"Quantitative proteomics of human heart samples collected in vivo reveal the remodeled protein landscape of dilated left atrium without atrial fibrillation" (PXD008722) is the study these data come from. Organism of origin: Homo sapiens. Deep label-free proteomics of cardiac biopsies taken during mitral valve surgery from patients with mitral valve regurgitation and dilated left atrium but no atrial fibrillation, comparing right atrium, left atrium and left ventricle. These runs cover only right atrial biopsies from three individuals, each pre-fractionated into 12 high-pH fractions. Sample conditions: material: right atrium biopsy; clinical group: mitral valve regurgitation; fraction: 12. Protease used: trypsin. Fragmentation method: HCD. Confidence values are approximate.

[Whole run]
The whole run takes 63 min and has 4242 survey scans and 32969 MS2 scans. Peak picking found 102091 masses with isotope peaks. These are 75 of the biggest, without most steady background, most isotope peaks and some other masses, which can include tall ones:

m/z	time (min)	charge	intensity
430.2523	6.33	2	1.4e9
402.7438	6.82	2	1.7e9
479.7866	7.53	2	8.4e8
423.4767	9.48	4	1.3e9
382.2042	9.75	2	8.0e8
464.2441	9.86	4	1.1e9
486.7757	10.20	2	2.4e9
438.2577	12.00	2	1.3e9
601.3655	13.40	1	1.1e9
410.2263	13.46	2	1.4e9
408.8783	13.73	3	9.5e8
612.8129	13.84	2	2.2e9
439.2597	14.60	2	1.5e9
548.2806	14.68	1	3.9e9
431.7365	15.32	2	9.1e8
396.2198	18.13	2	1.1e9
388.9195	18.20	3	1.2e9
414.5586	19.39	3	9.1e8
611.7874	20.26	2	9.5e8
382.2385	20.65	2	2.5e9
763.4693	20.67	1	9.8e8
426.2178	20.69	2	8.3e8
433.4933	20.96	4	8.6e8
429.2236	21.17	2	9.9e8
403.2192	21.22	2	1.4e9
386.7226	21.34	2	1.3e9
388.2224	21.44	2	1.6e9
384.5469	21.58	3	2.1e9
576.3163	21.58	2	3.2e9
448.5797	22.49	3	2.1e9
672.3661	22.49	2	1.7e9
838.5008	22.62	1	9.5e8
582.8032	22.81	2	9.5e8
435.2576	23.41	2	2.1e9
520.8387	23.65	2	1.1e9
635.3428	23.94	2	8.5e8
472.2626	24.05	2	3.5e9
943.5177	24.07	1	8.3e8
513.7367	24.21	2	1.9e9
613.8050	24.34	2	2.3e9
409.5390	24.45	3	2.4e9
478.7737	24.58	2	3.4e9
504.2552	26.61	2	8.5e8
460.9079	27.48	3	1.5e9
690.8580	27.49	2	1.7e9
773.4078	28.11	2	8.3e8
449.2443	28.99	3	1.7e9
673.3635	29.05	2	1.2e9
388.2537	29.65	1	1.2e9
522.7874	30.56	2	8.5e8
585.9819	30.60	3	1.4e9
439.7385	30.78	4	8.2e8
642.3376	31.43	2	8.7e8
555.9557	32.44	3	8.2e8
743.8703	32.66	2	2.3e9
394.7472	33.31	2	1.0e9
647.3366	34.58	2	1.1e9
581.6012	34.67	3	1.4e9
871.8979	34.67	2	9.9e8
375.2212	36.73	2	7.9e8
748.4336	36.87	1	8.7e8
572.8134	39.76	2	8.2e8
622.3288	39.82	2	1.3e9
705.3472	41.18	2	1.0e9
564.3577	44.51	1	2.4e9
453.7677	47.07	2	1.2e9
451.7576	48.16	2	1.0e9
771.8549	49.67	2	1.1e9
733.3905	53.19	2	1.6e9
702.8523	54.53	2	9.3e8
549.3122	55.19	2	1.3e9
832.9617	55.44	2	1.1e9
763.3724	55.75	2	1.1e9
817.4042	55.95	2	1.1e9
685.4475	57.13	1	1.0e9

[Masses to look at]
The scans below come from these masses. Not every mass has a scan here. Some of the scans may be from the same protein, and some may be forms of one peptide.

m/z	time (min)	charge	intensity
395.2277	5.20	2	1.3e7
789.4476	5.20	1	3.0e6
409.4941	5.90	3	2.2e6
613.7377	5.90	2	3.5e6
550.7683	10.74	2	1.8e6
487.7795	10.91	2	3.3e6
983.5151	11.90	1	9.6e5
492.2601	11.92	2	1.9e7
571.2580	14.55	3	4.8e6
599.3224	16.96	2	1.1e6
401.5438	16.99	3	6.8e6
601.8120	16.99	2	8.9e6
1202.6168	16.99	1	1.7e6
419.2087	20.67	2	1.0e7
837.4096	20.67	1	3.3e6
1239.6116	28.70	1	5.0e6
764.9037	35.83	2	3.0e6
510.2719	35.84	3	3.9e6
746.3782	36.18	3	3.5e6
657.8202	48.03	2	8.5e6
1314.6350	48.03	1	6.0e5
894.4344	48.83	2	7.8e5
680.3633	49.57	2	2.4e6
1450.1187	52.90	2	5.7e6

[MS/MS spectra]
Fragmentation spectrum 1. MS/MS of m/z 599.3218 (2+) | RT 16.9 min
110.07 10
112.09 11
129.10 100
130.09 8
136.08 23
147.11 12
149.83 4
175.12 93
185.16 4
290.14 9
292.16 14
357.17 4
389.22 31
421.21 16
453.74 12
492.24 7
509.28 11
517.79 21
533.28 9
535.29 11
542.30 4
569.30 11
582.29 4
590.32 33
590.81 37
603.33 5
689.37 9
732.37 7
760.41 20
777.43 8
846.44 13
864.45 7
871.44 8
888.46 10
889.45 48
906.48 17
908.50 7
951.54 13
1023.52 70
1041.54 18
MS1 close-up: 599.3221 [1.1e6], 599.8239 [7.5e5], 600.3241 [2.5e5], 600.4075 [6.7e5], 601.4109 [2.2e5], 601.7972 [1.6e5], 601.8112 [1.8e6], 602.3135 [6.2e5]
Identified fragments: 175.12 [y1 +R] | 290.14 [y2 +D] | 777.43 [y6] | 389.22 [y6 2+] | 906.48 [y7 +E] | 453.74 [y7 2+] | 517.79 [y8 2+ +K] | 292.16 [b2 +YK] | 421.21 [b3 +E] | 492.24 [b4 +A] | 908.50 [b7 +FLR] | 1023.52 [b8 +D] | 542.30 [y4-NH3] | 689.37 [y5-NH3] | 760.41 [y6-NH3] | 888.46 [y7-H2O] | 889.45 [y7-NH3] | 509.28 [y8-NH3 2+] | 590.32 [precursor-H2O 2+] | 590.81 [precursor-NH3 2+] | 112.09 [imm. R-NH3] | 136.08 [imm. Y]
Proposed peptide: YKEAFLRDR (prob. 99%)
Source protein: Nebulin-related-anchoring protein (NRAP, Q86VF7)

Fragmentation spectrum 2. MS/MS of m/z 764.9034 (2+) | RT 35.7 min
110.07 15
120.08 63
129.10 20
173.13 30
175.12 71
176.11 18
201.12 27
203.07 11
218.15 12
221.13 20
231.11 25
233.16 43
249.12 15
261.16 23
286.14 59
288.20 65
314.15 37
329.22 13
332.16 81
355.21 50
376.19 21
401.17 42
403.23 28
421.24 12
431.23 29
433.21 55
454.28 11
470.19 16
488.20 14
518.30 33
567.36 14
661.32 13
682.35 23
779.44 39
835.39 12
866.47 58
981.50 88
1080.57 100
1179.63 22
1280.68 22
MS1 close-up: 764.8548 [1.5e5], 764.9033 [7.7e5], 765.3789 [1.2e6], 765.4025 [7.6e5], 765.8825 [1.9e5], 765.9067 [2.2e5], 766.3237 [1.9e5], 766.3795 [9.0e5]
Identified fragments: 218.15 [y2 +AK] | 355.21 [y3 +H] | 454.28 [y4 +V] | 567.36 [y5 +L] | 779.44 [y7 +PD] | 866.47 [y8 +S] | 981.50 [y9 +D] | 1080.57 [y10 +V] | 1179.63 [y11 +V] | 1280.68 [y12 +T] | 249.12 [b2 +FT] | 129.10 [y1-H2O] | 201.12 [y2-NH3] | 231.11 [b2-H2O] | 332.16 [b3-H2O] | 431.23 [b4-H2O] | 221.13 [a2] | 203.07 [int. DS] | 110.07 [imm. H] | 120.08 [imm. F]
Proposed peptide: FTTVVDSPDLVHAK (prob. 99%)
Source protein: Nebulin-related-anchoring protein (NRAP, Q86VF7)

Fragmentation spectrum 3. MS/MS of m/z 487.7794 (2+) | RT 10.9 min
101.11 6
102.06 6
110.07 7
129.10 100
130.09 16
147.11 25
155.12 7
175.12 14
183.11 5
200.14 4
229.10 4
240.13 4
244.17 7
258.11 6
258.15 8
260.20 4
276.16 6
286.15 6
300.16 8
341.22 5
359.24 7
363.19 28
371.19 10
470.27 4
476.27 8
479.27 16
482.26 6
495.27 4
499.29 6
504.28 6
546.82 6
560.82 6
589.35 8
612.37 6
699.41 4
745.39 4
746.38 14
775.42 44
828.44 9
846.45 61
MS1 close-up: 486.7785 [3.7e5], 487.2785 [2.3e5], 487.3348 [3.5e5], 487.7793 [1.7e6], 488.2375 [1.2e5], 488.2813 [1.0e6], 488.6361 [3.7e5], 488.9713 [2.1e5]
Identified fragments: 147.11 [y1 +K] | 276.16 [y2 +E] | 363.19 [y3 +S] | 476.27 [y4 +I] | 589.35 [y5 +L] | 775.42 [y7 +GE] | 846.45 [y8 +A] | 200.14 [b2 +KA] | 499.29 [b5 +GEL] | 612.37 [b6 +I] | 699.41 [b7 +S] | 828.44 [b8 +E] | 129.10 [y1-H2O] | 130.09 [y1-NH3] | 258.15 [y2-H2O] | 183.11 [b2-NH3] | 240.13 [b3-NH3] | 482.26 [b5-NH3] | 101.11 [a1] | 479.27 [precursor-NH3 2+] | 258.11 [int. AGE] | 300.16 [int. GEL] | 371.19 [int. AGEL] | 102.06 [imm. E]
Proposed peptide: KAGELISEK (prob. 95%)
Source protein: Nebulin-related-anchoring protein (NRAP, Q86VF7) (or a close relative)

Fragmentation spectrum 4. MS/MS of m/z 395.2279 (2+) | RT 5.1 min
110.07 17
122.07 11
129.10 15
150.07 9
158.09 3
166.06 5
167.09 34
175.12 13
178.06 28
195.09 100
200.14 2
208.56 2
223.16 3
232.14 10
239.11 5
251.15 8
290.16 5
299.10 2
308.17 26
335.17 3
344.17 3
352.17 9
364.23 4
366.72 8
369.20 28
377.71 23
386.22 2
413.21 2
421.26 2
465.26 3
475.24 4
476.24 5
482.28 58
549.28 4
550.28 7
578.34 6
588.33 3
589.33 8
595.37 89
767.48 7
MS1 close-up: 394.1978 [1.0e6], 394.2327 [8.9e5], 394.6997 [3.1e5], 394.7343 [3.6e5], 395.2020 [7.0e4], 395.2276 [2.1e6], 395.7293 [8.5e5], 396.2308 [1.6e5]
Identified fragments: 175.12 [y1 +R] | 232.14 [y2 +G] | 369.20 [y3 +H] | 482.28 [y4 +I] | 595.37 [y5 +L] | 366.72 [y6 2+ +H] | 195.09 [b2 +GH] | 308.17 [b3 +L] | 421.26 [b4 +I] | 158.09 [y1-NH3] | 352.17 [y3-NH3] | 465.26 [y4-NH3] | 578.34 [y5-NH3] | 290.16 [b3-H2O] | 167.09 [a2] | 386.22 [precursor-H2O 2+] | 223.16 [int. HL-CO] | 251.15 [int. HL] | 364.23 [int. HLI] | 110.07 [imm. H]
Proposed peptide: GHLIHGR (prob. 99%)
Source protein: Acid ceramidase (ASAH1, Q13510)

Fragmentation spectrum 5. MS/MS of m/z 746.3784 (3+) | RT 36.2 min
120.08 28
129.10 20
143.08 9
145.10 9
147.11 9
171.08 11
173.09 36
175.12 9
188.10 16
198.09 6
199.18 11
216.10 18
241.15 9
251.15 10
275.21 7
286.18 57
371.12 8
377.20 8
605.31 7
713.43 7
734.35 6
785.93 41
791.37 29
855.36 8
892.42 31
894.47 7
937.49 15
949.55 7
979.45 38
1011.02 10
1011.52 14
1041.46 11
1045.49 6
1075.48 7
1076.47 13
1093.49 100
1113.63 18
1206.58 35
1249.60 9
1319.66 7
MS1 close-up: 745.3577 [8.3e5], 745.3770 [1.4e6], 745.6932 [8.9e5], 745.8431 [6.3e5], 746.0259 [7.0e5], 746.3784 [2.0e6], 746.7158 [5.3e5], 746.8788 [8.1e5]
Identified fragments: 147.11 [y1 +K] | 275.21 [y2 +K] | 1113.63 [y10] | 785.93 [y14 2+] | 937.49 [y17 2+ +STD] | 1011.02 [y18 2+ +F] | 216.10 [b2 +NT] | 129.10 [y1-H2O] | 198.09 [b2-H2O] | 188.10 [a2] | 120.08 [imm. F] | 1011.52 [y18 2+ isotope]
Proposed peptide: NTFSTDPVNFPNKAEGLEKK as its M+1 isotope (prob. 90%)
Source protein: Protein phosphatase 1 regulatory subunit 3A (PPP1R3A, Q16821)

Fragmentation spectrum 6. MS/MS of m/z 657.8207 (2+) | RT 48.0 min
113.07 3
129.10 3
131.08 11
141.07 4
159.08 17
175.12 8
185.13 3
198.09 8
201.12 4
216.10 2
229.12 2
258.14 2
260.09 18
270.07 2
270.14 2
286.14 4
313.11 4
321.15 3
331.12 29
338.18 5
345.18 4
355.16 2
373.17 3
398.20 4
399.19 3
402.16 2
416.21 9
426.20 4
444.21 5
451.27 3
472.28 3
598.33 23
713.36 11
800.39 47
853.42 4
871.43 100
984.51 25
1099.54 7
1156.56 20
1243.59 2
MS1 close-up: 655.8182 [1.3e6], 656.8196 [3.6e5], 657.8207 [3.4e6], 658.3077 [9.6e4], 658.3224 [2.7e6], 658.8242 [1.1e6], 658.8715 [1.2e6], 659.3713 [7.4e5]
Identified fragments: 175.12 [y1 +R] | 338.18 [y2 +Y] | 451.27 [y3 +L] | 598.33 [y4 +F] | 713.36 [y5 +D] | 800.39 [y6 +S] | 871.43 [y7 +A] | 984.51 [y8 +I] | 1099.54 [y9 +D] | 1156.56 [y10 +G] | 1243.59 [y11 +S] | 159.08 [b2 +AS] | 216.10 [b3 +G] | 331.12 [b4 +D] | 444.21 [b5 +I] | 321.15 [y2-NH3] | 853.42 [y7-H2O] | 141.07 [b2-H2O] | 198.09 [b3-H2O] | 313.11 [b4-H2O] | 426.20 [b5-H2O] | 131.08 [a2] | 416.21 [a5] | 185.13 [int. IA] | 201.12 [int. DI-CO] | 229.12 [int. DI] | 260.09 [int. SGD] | 286.14 [int. GDI] | 373.17 [int. SGDI]
Proposed peptide: ASGDIASDFLYR (prob. 99%)
Source protein: Nebulin-related-anchoring protein (NRAP, Q86VF7)

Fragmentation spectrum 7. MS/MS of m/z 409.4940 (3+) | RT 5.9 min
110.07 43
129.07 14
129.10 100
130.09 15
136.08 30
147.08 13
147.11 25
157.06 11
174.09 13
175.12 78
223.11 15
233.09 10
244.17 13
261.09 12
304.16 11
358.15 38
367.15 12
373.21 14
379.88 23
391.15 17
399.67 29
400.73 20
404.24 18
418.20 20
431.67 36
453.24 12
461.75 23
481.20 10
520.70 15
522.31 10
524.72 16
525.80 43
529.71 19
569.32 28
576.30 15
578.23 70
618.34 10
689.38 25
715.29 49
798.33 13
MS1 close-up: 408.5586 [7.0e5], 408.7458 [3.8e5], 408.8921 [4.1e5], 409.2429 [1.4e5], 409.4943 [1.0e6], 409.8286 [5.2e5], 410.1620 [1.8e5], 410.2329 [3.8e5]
Identified fragments: 175.12 [y1 +R] | 304.16 [y2 +E] | 418.20 [y3 +N] | 578.23 [y4 +C[+57.0215]] | 715.29 [y5 +H] | 358.15 [y5 2+] | 431.67 [y6 2+ +M[+15.9949]] | 798.33 [y6-CH4SO] | 399.67 [y6-CH4SO 2+] | 174.09 [a2] | 110.07 [imm. H] | 136.08 [imm. Y]
Proposed peptide: NSYM[+15.9949]HC[+57.0215]NER (prob. 99%)
Source protein: Nebulin-related-anchoring protein (NRAP, Q86VF7)

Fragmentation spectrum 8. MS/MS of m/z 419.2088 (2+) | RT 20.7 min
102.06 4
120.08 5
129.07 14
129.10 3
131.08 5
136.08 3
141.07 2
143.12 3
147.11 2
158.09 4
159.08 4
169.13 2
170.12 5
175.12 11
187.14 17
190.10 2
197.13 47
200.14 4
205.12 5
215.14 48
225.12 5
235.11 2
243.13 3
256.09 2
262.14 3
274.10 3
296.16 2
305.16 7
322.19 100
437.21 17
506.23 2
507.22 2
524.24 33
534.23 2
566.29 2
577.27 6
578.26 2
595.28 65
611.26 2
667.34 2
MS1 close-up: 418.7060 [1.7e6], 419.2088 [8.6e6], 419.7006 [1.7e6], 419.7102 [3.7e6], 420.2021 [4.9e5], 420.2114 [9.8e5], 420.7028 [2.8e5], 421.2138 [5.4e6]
Identified fragments: 175.12 [y1 +R] | 322.19 [y2 +F] | 437.21 [y3 +D] | 524.24 [y4 +S] | 595.28 [y5 +A] | 243.13 [b2 +EI] | 158.09 [y1-NH3] | 305.16 [y2-NH3] | 506.23 [y4-H2O] | 507.22 [y4-NH3] | 577.27 [y5-H2O] | 578.26 [y5-NH3] | 225.12 [b2-H2O] | 296.16 [b3-H2O] | 102.06 [a1] | 215.14 [a2] | 131.08 [int. AS-CO] | 141.07 [int. AS-H2O] | 159.08 [int. AS] | 256.09 [int. ASD-H2O] | 274.10 [int. ASD] | 120.08 [imm. F]
Proposed peptide: EIASDFR (prob. 99%)
Source protein: Nebulin-related-anchoring protein (NRAP, Q86VF7)

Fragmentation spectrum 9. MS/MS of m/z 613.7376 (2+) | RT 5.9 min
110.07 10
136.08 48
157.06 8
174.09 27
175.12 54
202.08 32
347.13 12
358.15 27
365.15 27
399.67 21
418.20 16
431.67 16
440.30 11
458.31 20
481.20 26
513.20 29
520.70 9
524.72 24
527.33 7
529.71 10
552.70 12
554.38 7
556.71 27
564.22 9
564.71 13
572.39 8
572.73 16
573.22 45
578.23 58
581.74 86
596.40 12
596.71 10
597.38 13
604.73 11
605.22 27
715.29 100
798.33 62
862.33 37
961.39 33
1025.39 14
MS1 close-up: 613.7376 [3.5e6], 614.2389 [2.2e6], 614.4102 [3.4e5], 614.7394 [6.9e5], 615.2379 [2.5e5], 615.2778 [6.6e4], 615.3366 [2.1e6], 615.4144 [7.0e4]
The same neutral mass as scan 7, in a different charge state and at about the same time. Recurring here: that scan's y1, y3, y4, y5, y5 2+ and y6 2+.
Identified fragments: 175.12 [y1 +R] | 418.20 [y3 +NE] | 578.23 [y4 +C[+57.0215]] | 715.29 [y5 +H] | 358.15 [y5 2+] | 862.33 [y6 +M[+15.9949]] | 431.67 [y6 2+] | 1025.39 [y7 +Y] | 513.20 [y7 2+] | 556.71 [y8 2+ +S] | 202.08 [b2 +NS] | 365.15 [b3 +Y] | 798.33 [y6-CH4SO] | 399.67 [y6-CH4SO 2+] | 961.39 [y7-CH4SO] | 481.20 [y7-CH4SO 2+] | 524.72 [y8-CH4SO 2+] | 347.13 [b3-H2O] | 174.09 [a2] | 581.74 [precursor-CH4SO 2+] | 604.73 [precursor-H2O 2+] | 605.22 [precursor-NH3 2+] | 110.07 [imm. H] | 136.08 [imm. Y]
Proposed peptide: NSYM[+15.9949]HC[+57.0215]NER (prob. 99%)
Source protein: Nebulin-related-anchoring protein (NRAP, Q86VF7)

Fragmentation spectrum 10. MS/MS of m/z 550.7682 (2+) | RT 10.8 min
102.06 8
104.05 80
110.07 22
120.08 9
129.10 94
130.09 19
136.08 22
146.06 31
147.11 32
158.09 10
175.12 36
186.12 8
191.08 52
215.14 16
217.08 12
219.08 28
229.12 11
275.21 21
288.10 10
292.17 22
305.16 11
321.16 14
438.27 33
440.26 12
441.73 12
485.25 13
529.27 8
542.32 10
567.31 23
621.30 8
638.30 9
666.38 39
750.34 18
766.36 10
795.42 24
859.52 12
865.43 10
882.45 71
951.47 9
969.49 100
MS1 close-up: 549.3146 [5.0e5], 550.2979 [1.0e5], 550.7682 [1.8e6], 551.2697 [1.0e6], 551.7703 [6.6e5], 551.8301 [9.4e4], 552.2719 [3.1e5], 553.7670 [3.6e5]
Identified fragments: 147.11 [y1 +K] | 275.21 [y2 +K] | 438.27 [y3 +Y] | 567.31 [y4 +E] | 666.38 [y5 +V] | 795.42 [y6 +E] | 882.45 [y7 +S] | 441.73 [y7 2+] | 969.49 [y8 +S] | 485.25 [y8 2+] | 219.08 [b2 +MS] | 129.10 [y1-H2O] | 130.09 [y1-NH3] | 865.43 [y7-NH3] | 951.47 [y8-H2O] | 288.10 [b3-H2O] | 191.08 [a2] | 217.08 [int. SE] | 229.12 [int. EV] | 292.17 [int. YK] | 102.06 [imm. E] | 104.05 [imm. M] | 136.08 [imm. Y]
Proposed peptide: MSSEVEYKK (prob. 99%)
Source protein: Nebulin-related-anchoring protein (NRAP, Q86VF7)

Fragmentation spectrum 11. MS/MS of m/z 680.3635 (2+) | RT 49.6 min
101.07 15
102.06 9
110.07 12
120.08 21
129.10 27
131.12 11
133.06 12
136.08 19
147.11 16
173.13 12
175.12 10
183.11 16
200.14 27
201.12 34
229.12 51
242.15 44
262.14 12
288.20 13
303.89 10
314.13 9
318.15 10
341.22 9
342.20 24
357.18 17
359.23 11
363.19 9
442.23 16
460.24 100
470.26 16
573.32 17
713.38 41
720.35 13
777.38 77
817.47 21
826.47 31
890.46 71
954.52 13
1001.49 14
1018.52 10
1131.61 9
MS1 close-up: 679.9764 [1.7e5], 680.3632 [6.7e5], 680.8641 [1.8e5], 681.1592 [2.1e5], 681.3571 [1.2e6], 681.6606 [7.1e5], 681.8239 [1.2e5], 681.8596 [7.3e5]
Identified fragments: 147.11 [y1 +K] | 262.14 [y2 +D] | 363.19 [y3 +T] | 460.24 [y4 +P] | 573.32 [y5 +L] | 720.35 [y6 +M[+15.9949]] | 777.38 [y7 +G] | 890.46 [y8 +L] | 1018.52 [y9 +Q] | 1131.61 [y10 +L] | 229.12 [b2 +LD] | 342.20 [b3 +L] | 470.26 [b4 +Q] | 129.10 [y1-H2O] | 442.23 [y4-H2O] | 713.38 [y7-CH4SO] | 826.47 [y8-CH4SO] | 954.52 [y9-CH4SO] | 1001.49 [y9-NH3] | 201.12 [a2] | 242.15 [int. LQ] | 314.13 [int. PTD] | 318.15 [int. LGM[+15.9949]] | 357.18 [int. DLQ] | 101.07 [imm. Q]
Proposed peptide: LDLQLGM[+15.9949]LPTDK (prob. 99%)
Source protein: Protein phosphatase 1 regulatory subunit 3A (PPP1R3A, Q16821)

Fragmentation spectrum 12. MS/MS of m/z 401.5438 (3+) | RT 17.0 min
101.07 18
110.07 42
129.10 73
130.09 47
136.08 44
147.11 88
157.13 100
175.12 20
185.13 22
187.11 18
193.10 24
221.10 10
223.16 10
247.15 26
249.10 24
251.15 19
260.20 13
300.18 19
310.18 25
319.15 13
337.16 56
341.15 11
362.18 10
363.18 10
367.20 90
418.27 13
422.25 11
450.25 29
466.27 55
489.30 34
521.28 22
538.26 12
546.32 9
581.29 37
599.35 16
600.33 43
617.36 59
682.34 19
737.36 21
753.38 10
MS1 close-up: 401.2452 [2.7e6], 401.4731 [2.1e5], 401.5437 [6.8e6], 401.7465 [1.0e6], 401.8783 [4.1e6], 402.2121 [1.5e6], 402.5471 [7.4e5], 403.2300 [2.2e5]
Identified fragments: 147.11 [y1 +K] | 310.18 [y2 +Y] | 367.20 [y3 +G] | 466.27 [y4 +V] | 581.29 [y5 +D] | 682.34 [y6 +T] | 753.38 [y7 +A] | 337.16 [b3 +AQH] | 450.25 [b4 +L] | 521.28 [b5 +A] | 737.36 [b7 +TD] | 129.10 [y1-H2O] | 130.09 [y1-NH3] | 319.15 [b3-H2O] | 422.25 [a4] | 157.13 [int. LA-CO] | 185.13 [int. LA] | 223.16 [int. HL-CO] | 251.15 [int. HL] | 101.07 [imm. Q] | 110.07 [imm. H] | 136.08 [imm. Y]
Proposed peptide: AQHLATDVGYK (prob. 99%)
Source protein: Nebulin-related-anchoring protein (NRAP, Q86VF7)

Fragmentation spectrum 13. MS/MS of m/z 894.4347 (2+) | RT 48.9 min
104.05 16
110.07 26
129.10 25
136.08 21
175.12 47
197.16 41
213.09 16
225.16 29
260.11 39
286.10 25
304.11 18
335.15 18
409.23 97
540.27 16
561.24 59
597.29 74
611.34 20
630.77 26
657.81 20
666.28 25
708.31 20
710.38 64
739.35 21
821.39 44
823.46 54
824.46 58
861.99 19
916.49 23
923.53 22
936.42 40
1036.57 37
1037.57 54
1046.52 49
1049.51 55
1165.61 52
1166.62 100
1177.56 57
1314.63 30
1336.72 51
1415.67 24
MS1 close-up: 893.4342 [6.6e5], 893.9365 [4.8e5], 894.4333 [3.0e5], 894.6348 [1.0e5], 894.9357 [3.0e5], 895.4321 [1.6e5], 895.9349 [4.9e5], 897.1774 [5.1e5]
Identified fragments: 175.12 [y1 +R] | 335.15 [y2 +C[+57.0215]] | 561.24 [y4 +PE] | 708.31 [y5 +F] | 821.39 [y6 +L] | 936.42 [y7 +D] | 1049.51 [y8 +L] | 1177.56 [y9 +Q] | 1314.63 [y10 +H] | 657.81 [y10 2+] | 1415.67 [y11 +T] | 260.11 [b2 +MQ] | 739.35 [b6] | 104.05 [imm. M] | 110.07 [imm. H]
Proposed peptide: MQLTHQLDLFPEC[+57.0215]R (prob. 99%)
Source protein: EKC/KEOPS complex subunit TPRKB (TPRKB, Q9Y3C4)

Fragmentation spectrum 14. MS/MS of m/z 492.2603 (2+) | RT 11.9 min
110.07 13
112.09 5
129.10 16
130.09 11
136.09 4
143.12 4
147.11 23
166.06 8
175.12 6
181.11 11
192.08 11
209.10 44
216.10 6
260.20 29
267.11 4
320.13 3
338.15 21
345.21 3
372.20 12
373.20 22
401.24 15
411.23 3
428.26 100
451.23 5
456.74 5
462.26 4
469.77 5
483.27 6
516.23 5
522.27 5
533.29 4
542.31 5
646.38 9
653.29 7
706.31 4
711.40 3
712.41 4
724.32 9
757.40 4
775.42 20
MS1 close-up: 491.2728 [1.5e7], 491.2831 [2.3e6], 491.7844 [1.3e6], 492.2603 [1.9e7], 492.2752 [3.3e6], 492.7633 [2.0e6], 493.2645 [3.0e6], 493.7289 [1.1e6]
Identified fragments: 147.11 [y1 +K] | 260.20 [y2 +I] | 462.26 [y4 +SD] | 533.29 [y5 +A] | 646.38 [y6 +L] | 775.42 [y7 +E] | 456.74 [y8 2+ +H] | 209.10 [b2 +AH] | 338.15 [b3 +E] | 451.23 [b4 +L] | 522.27 [b5 +A] | 724.32 [b7 +SD] | 129.10 [y1-H2O] | 130.09 [y1-NH3] | 757.40 [y7-H2O] | 320.13 [b3-H2O] | 706.31 [b7-H2O] | 181.11 [a2] | 267.11 [int. HE] | 110.07 [imm. H]
Proposed peptide: AHELASDIK (prob. 99%)
Source protein: Nebulin-related-anchoring protein (NRAP, Q86VF7)

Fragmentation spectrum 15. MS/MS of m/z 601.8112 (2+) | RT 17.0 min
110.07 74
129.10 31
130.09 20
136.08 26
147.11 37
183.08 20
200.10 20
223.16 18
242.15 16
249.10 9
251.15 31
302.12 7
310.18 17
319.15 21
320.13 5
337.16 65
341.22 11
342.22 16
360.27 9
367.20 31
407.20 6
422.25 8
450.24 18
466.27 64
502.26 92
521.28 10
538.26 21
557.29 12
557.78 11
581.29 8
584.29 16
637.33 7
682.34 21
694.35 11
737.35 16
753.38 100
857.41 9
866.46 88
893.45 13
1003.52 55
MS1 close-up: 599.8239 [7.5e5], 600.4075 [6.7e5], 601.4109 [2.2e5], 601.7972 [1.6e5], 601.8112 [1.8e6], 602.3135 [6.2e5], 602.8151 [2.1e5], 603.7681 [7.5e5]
Same neutral mass as scan 12, in a different charge state and at about the same time. Shared peaks include scan 12's b7, y1, y2, y3, y4, y5, y6 and y7.
Identified fragments: 147.11 [y1 +K] | 310.18 [y2 +Y] | 367.20 [y3 +G] | 466.27 [y4 +V] | 581.29 [y5 +D] | 682.34 [y6 +T] | 753.38 [y7 +A] | 866.46 [y8 +L] | 1003.52 [y9 +H] | 502.26 [y9 2+] | 200.10 [b2 +AQ] | 337.16 [b3 +H] | 450.24 [b4 +L] | 521.28 [b5 +A] | 737.35 [b7 +TD] | 893.45 [b9 +VG] | 129.10 [y1-H2O] | 130.09 [y1-NH3] | 557.29 [y10-H2O 2+] | 557.78 [y10-NH3 2+] | 183.08 [b2-NH3] | 319.15 [b3-H2O] | 320.13 [b3-NH3] | 422.25 [a4] | 223.16 [int. HL-CO] | 251.15 [int. HL] | 110.07 [imm. H] | 136.08 [imm. Y]
Proposed peptide: AQHLATDVGYK (prob. 99%)
Source protein: Nebulin-related-anchoring protein (NRAP, Q86VF7)

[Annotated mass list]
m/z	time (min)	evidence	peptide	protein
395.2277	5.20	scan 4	GHLIHGR	ASAH1
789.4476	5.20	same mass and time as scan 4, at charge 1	GHLIHGR	ASAH1
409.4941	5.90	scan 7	NSYM[+15.9949]HC[+57.0215]NER	NRAP
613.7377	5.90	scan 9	NSYM[+15.9949]HC[+57.0215]NER	NRAP
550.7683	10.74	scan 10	MSSEVEYKK	NRAP
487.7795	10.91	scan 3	KAGELISEK	NRAP (or a close relative)
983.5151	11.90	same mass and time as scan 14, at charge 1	AHELASDIK	NRAP
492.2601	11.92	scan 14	AHELASDIK	NRAP
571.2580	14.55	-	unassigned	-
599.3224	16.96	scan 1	YKEAFLRDR	NRAP
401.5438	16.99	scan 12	AQHLATDVGYK	NRAP
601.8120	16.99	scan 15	AQHLATDVGYK	NRAP
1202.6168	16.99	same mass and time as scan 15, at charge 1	AQHLATDVGYK	NRAP
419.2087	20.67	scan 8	EIASDFR	NRAP
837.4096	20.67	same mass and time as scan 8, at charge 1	EIASDFR	NRAP
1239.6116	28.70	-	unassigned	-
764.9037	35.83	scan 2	FTTVVDSPDLVHAK	NRAP
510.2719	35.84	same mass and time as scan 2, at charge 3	FTTVVDSPDLVHAK	NRAP
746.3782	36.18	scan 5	NTFSTDPVNFPNKAEGLEKK as its M+1 isotope	PPP1R3A
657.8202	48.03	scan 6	ASGDIASDFLYR	NRAP
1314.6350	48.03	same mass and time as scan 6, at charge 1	ASGDIASDFLYR	NRAP
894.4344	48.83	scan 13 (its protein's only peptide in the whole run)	MQLTHQLDLFPEC[+57.0215]R	TPRKB (rests on one peptide)
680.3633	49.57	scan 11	LDLQLGM[+15.9949]LPTDK	PPP1R3A
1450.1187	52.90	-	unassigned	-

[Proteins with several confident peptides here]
- Scans 1, 2, 3, 6, 7, 8, 9, 10, 12, 14 and 15: 9 peptides of Nebulin-related-anchoring protein (NRAP, Q86VF7). These scans cover residues 325-333, 611-619, 886-896, 951-959, 1298-1309, 1456-1478 and 1544-1559 of its 1730 residues. 1 of the peptides could also come from a close relative.
- Scans 5 and 11: 2 peptides of Protein phosphatase 1 regulatory subunit 3A (PPP1R3A, Q16821). These scans cover residues 340-359 and 862-873 of its 1122 residues.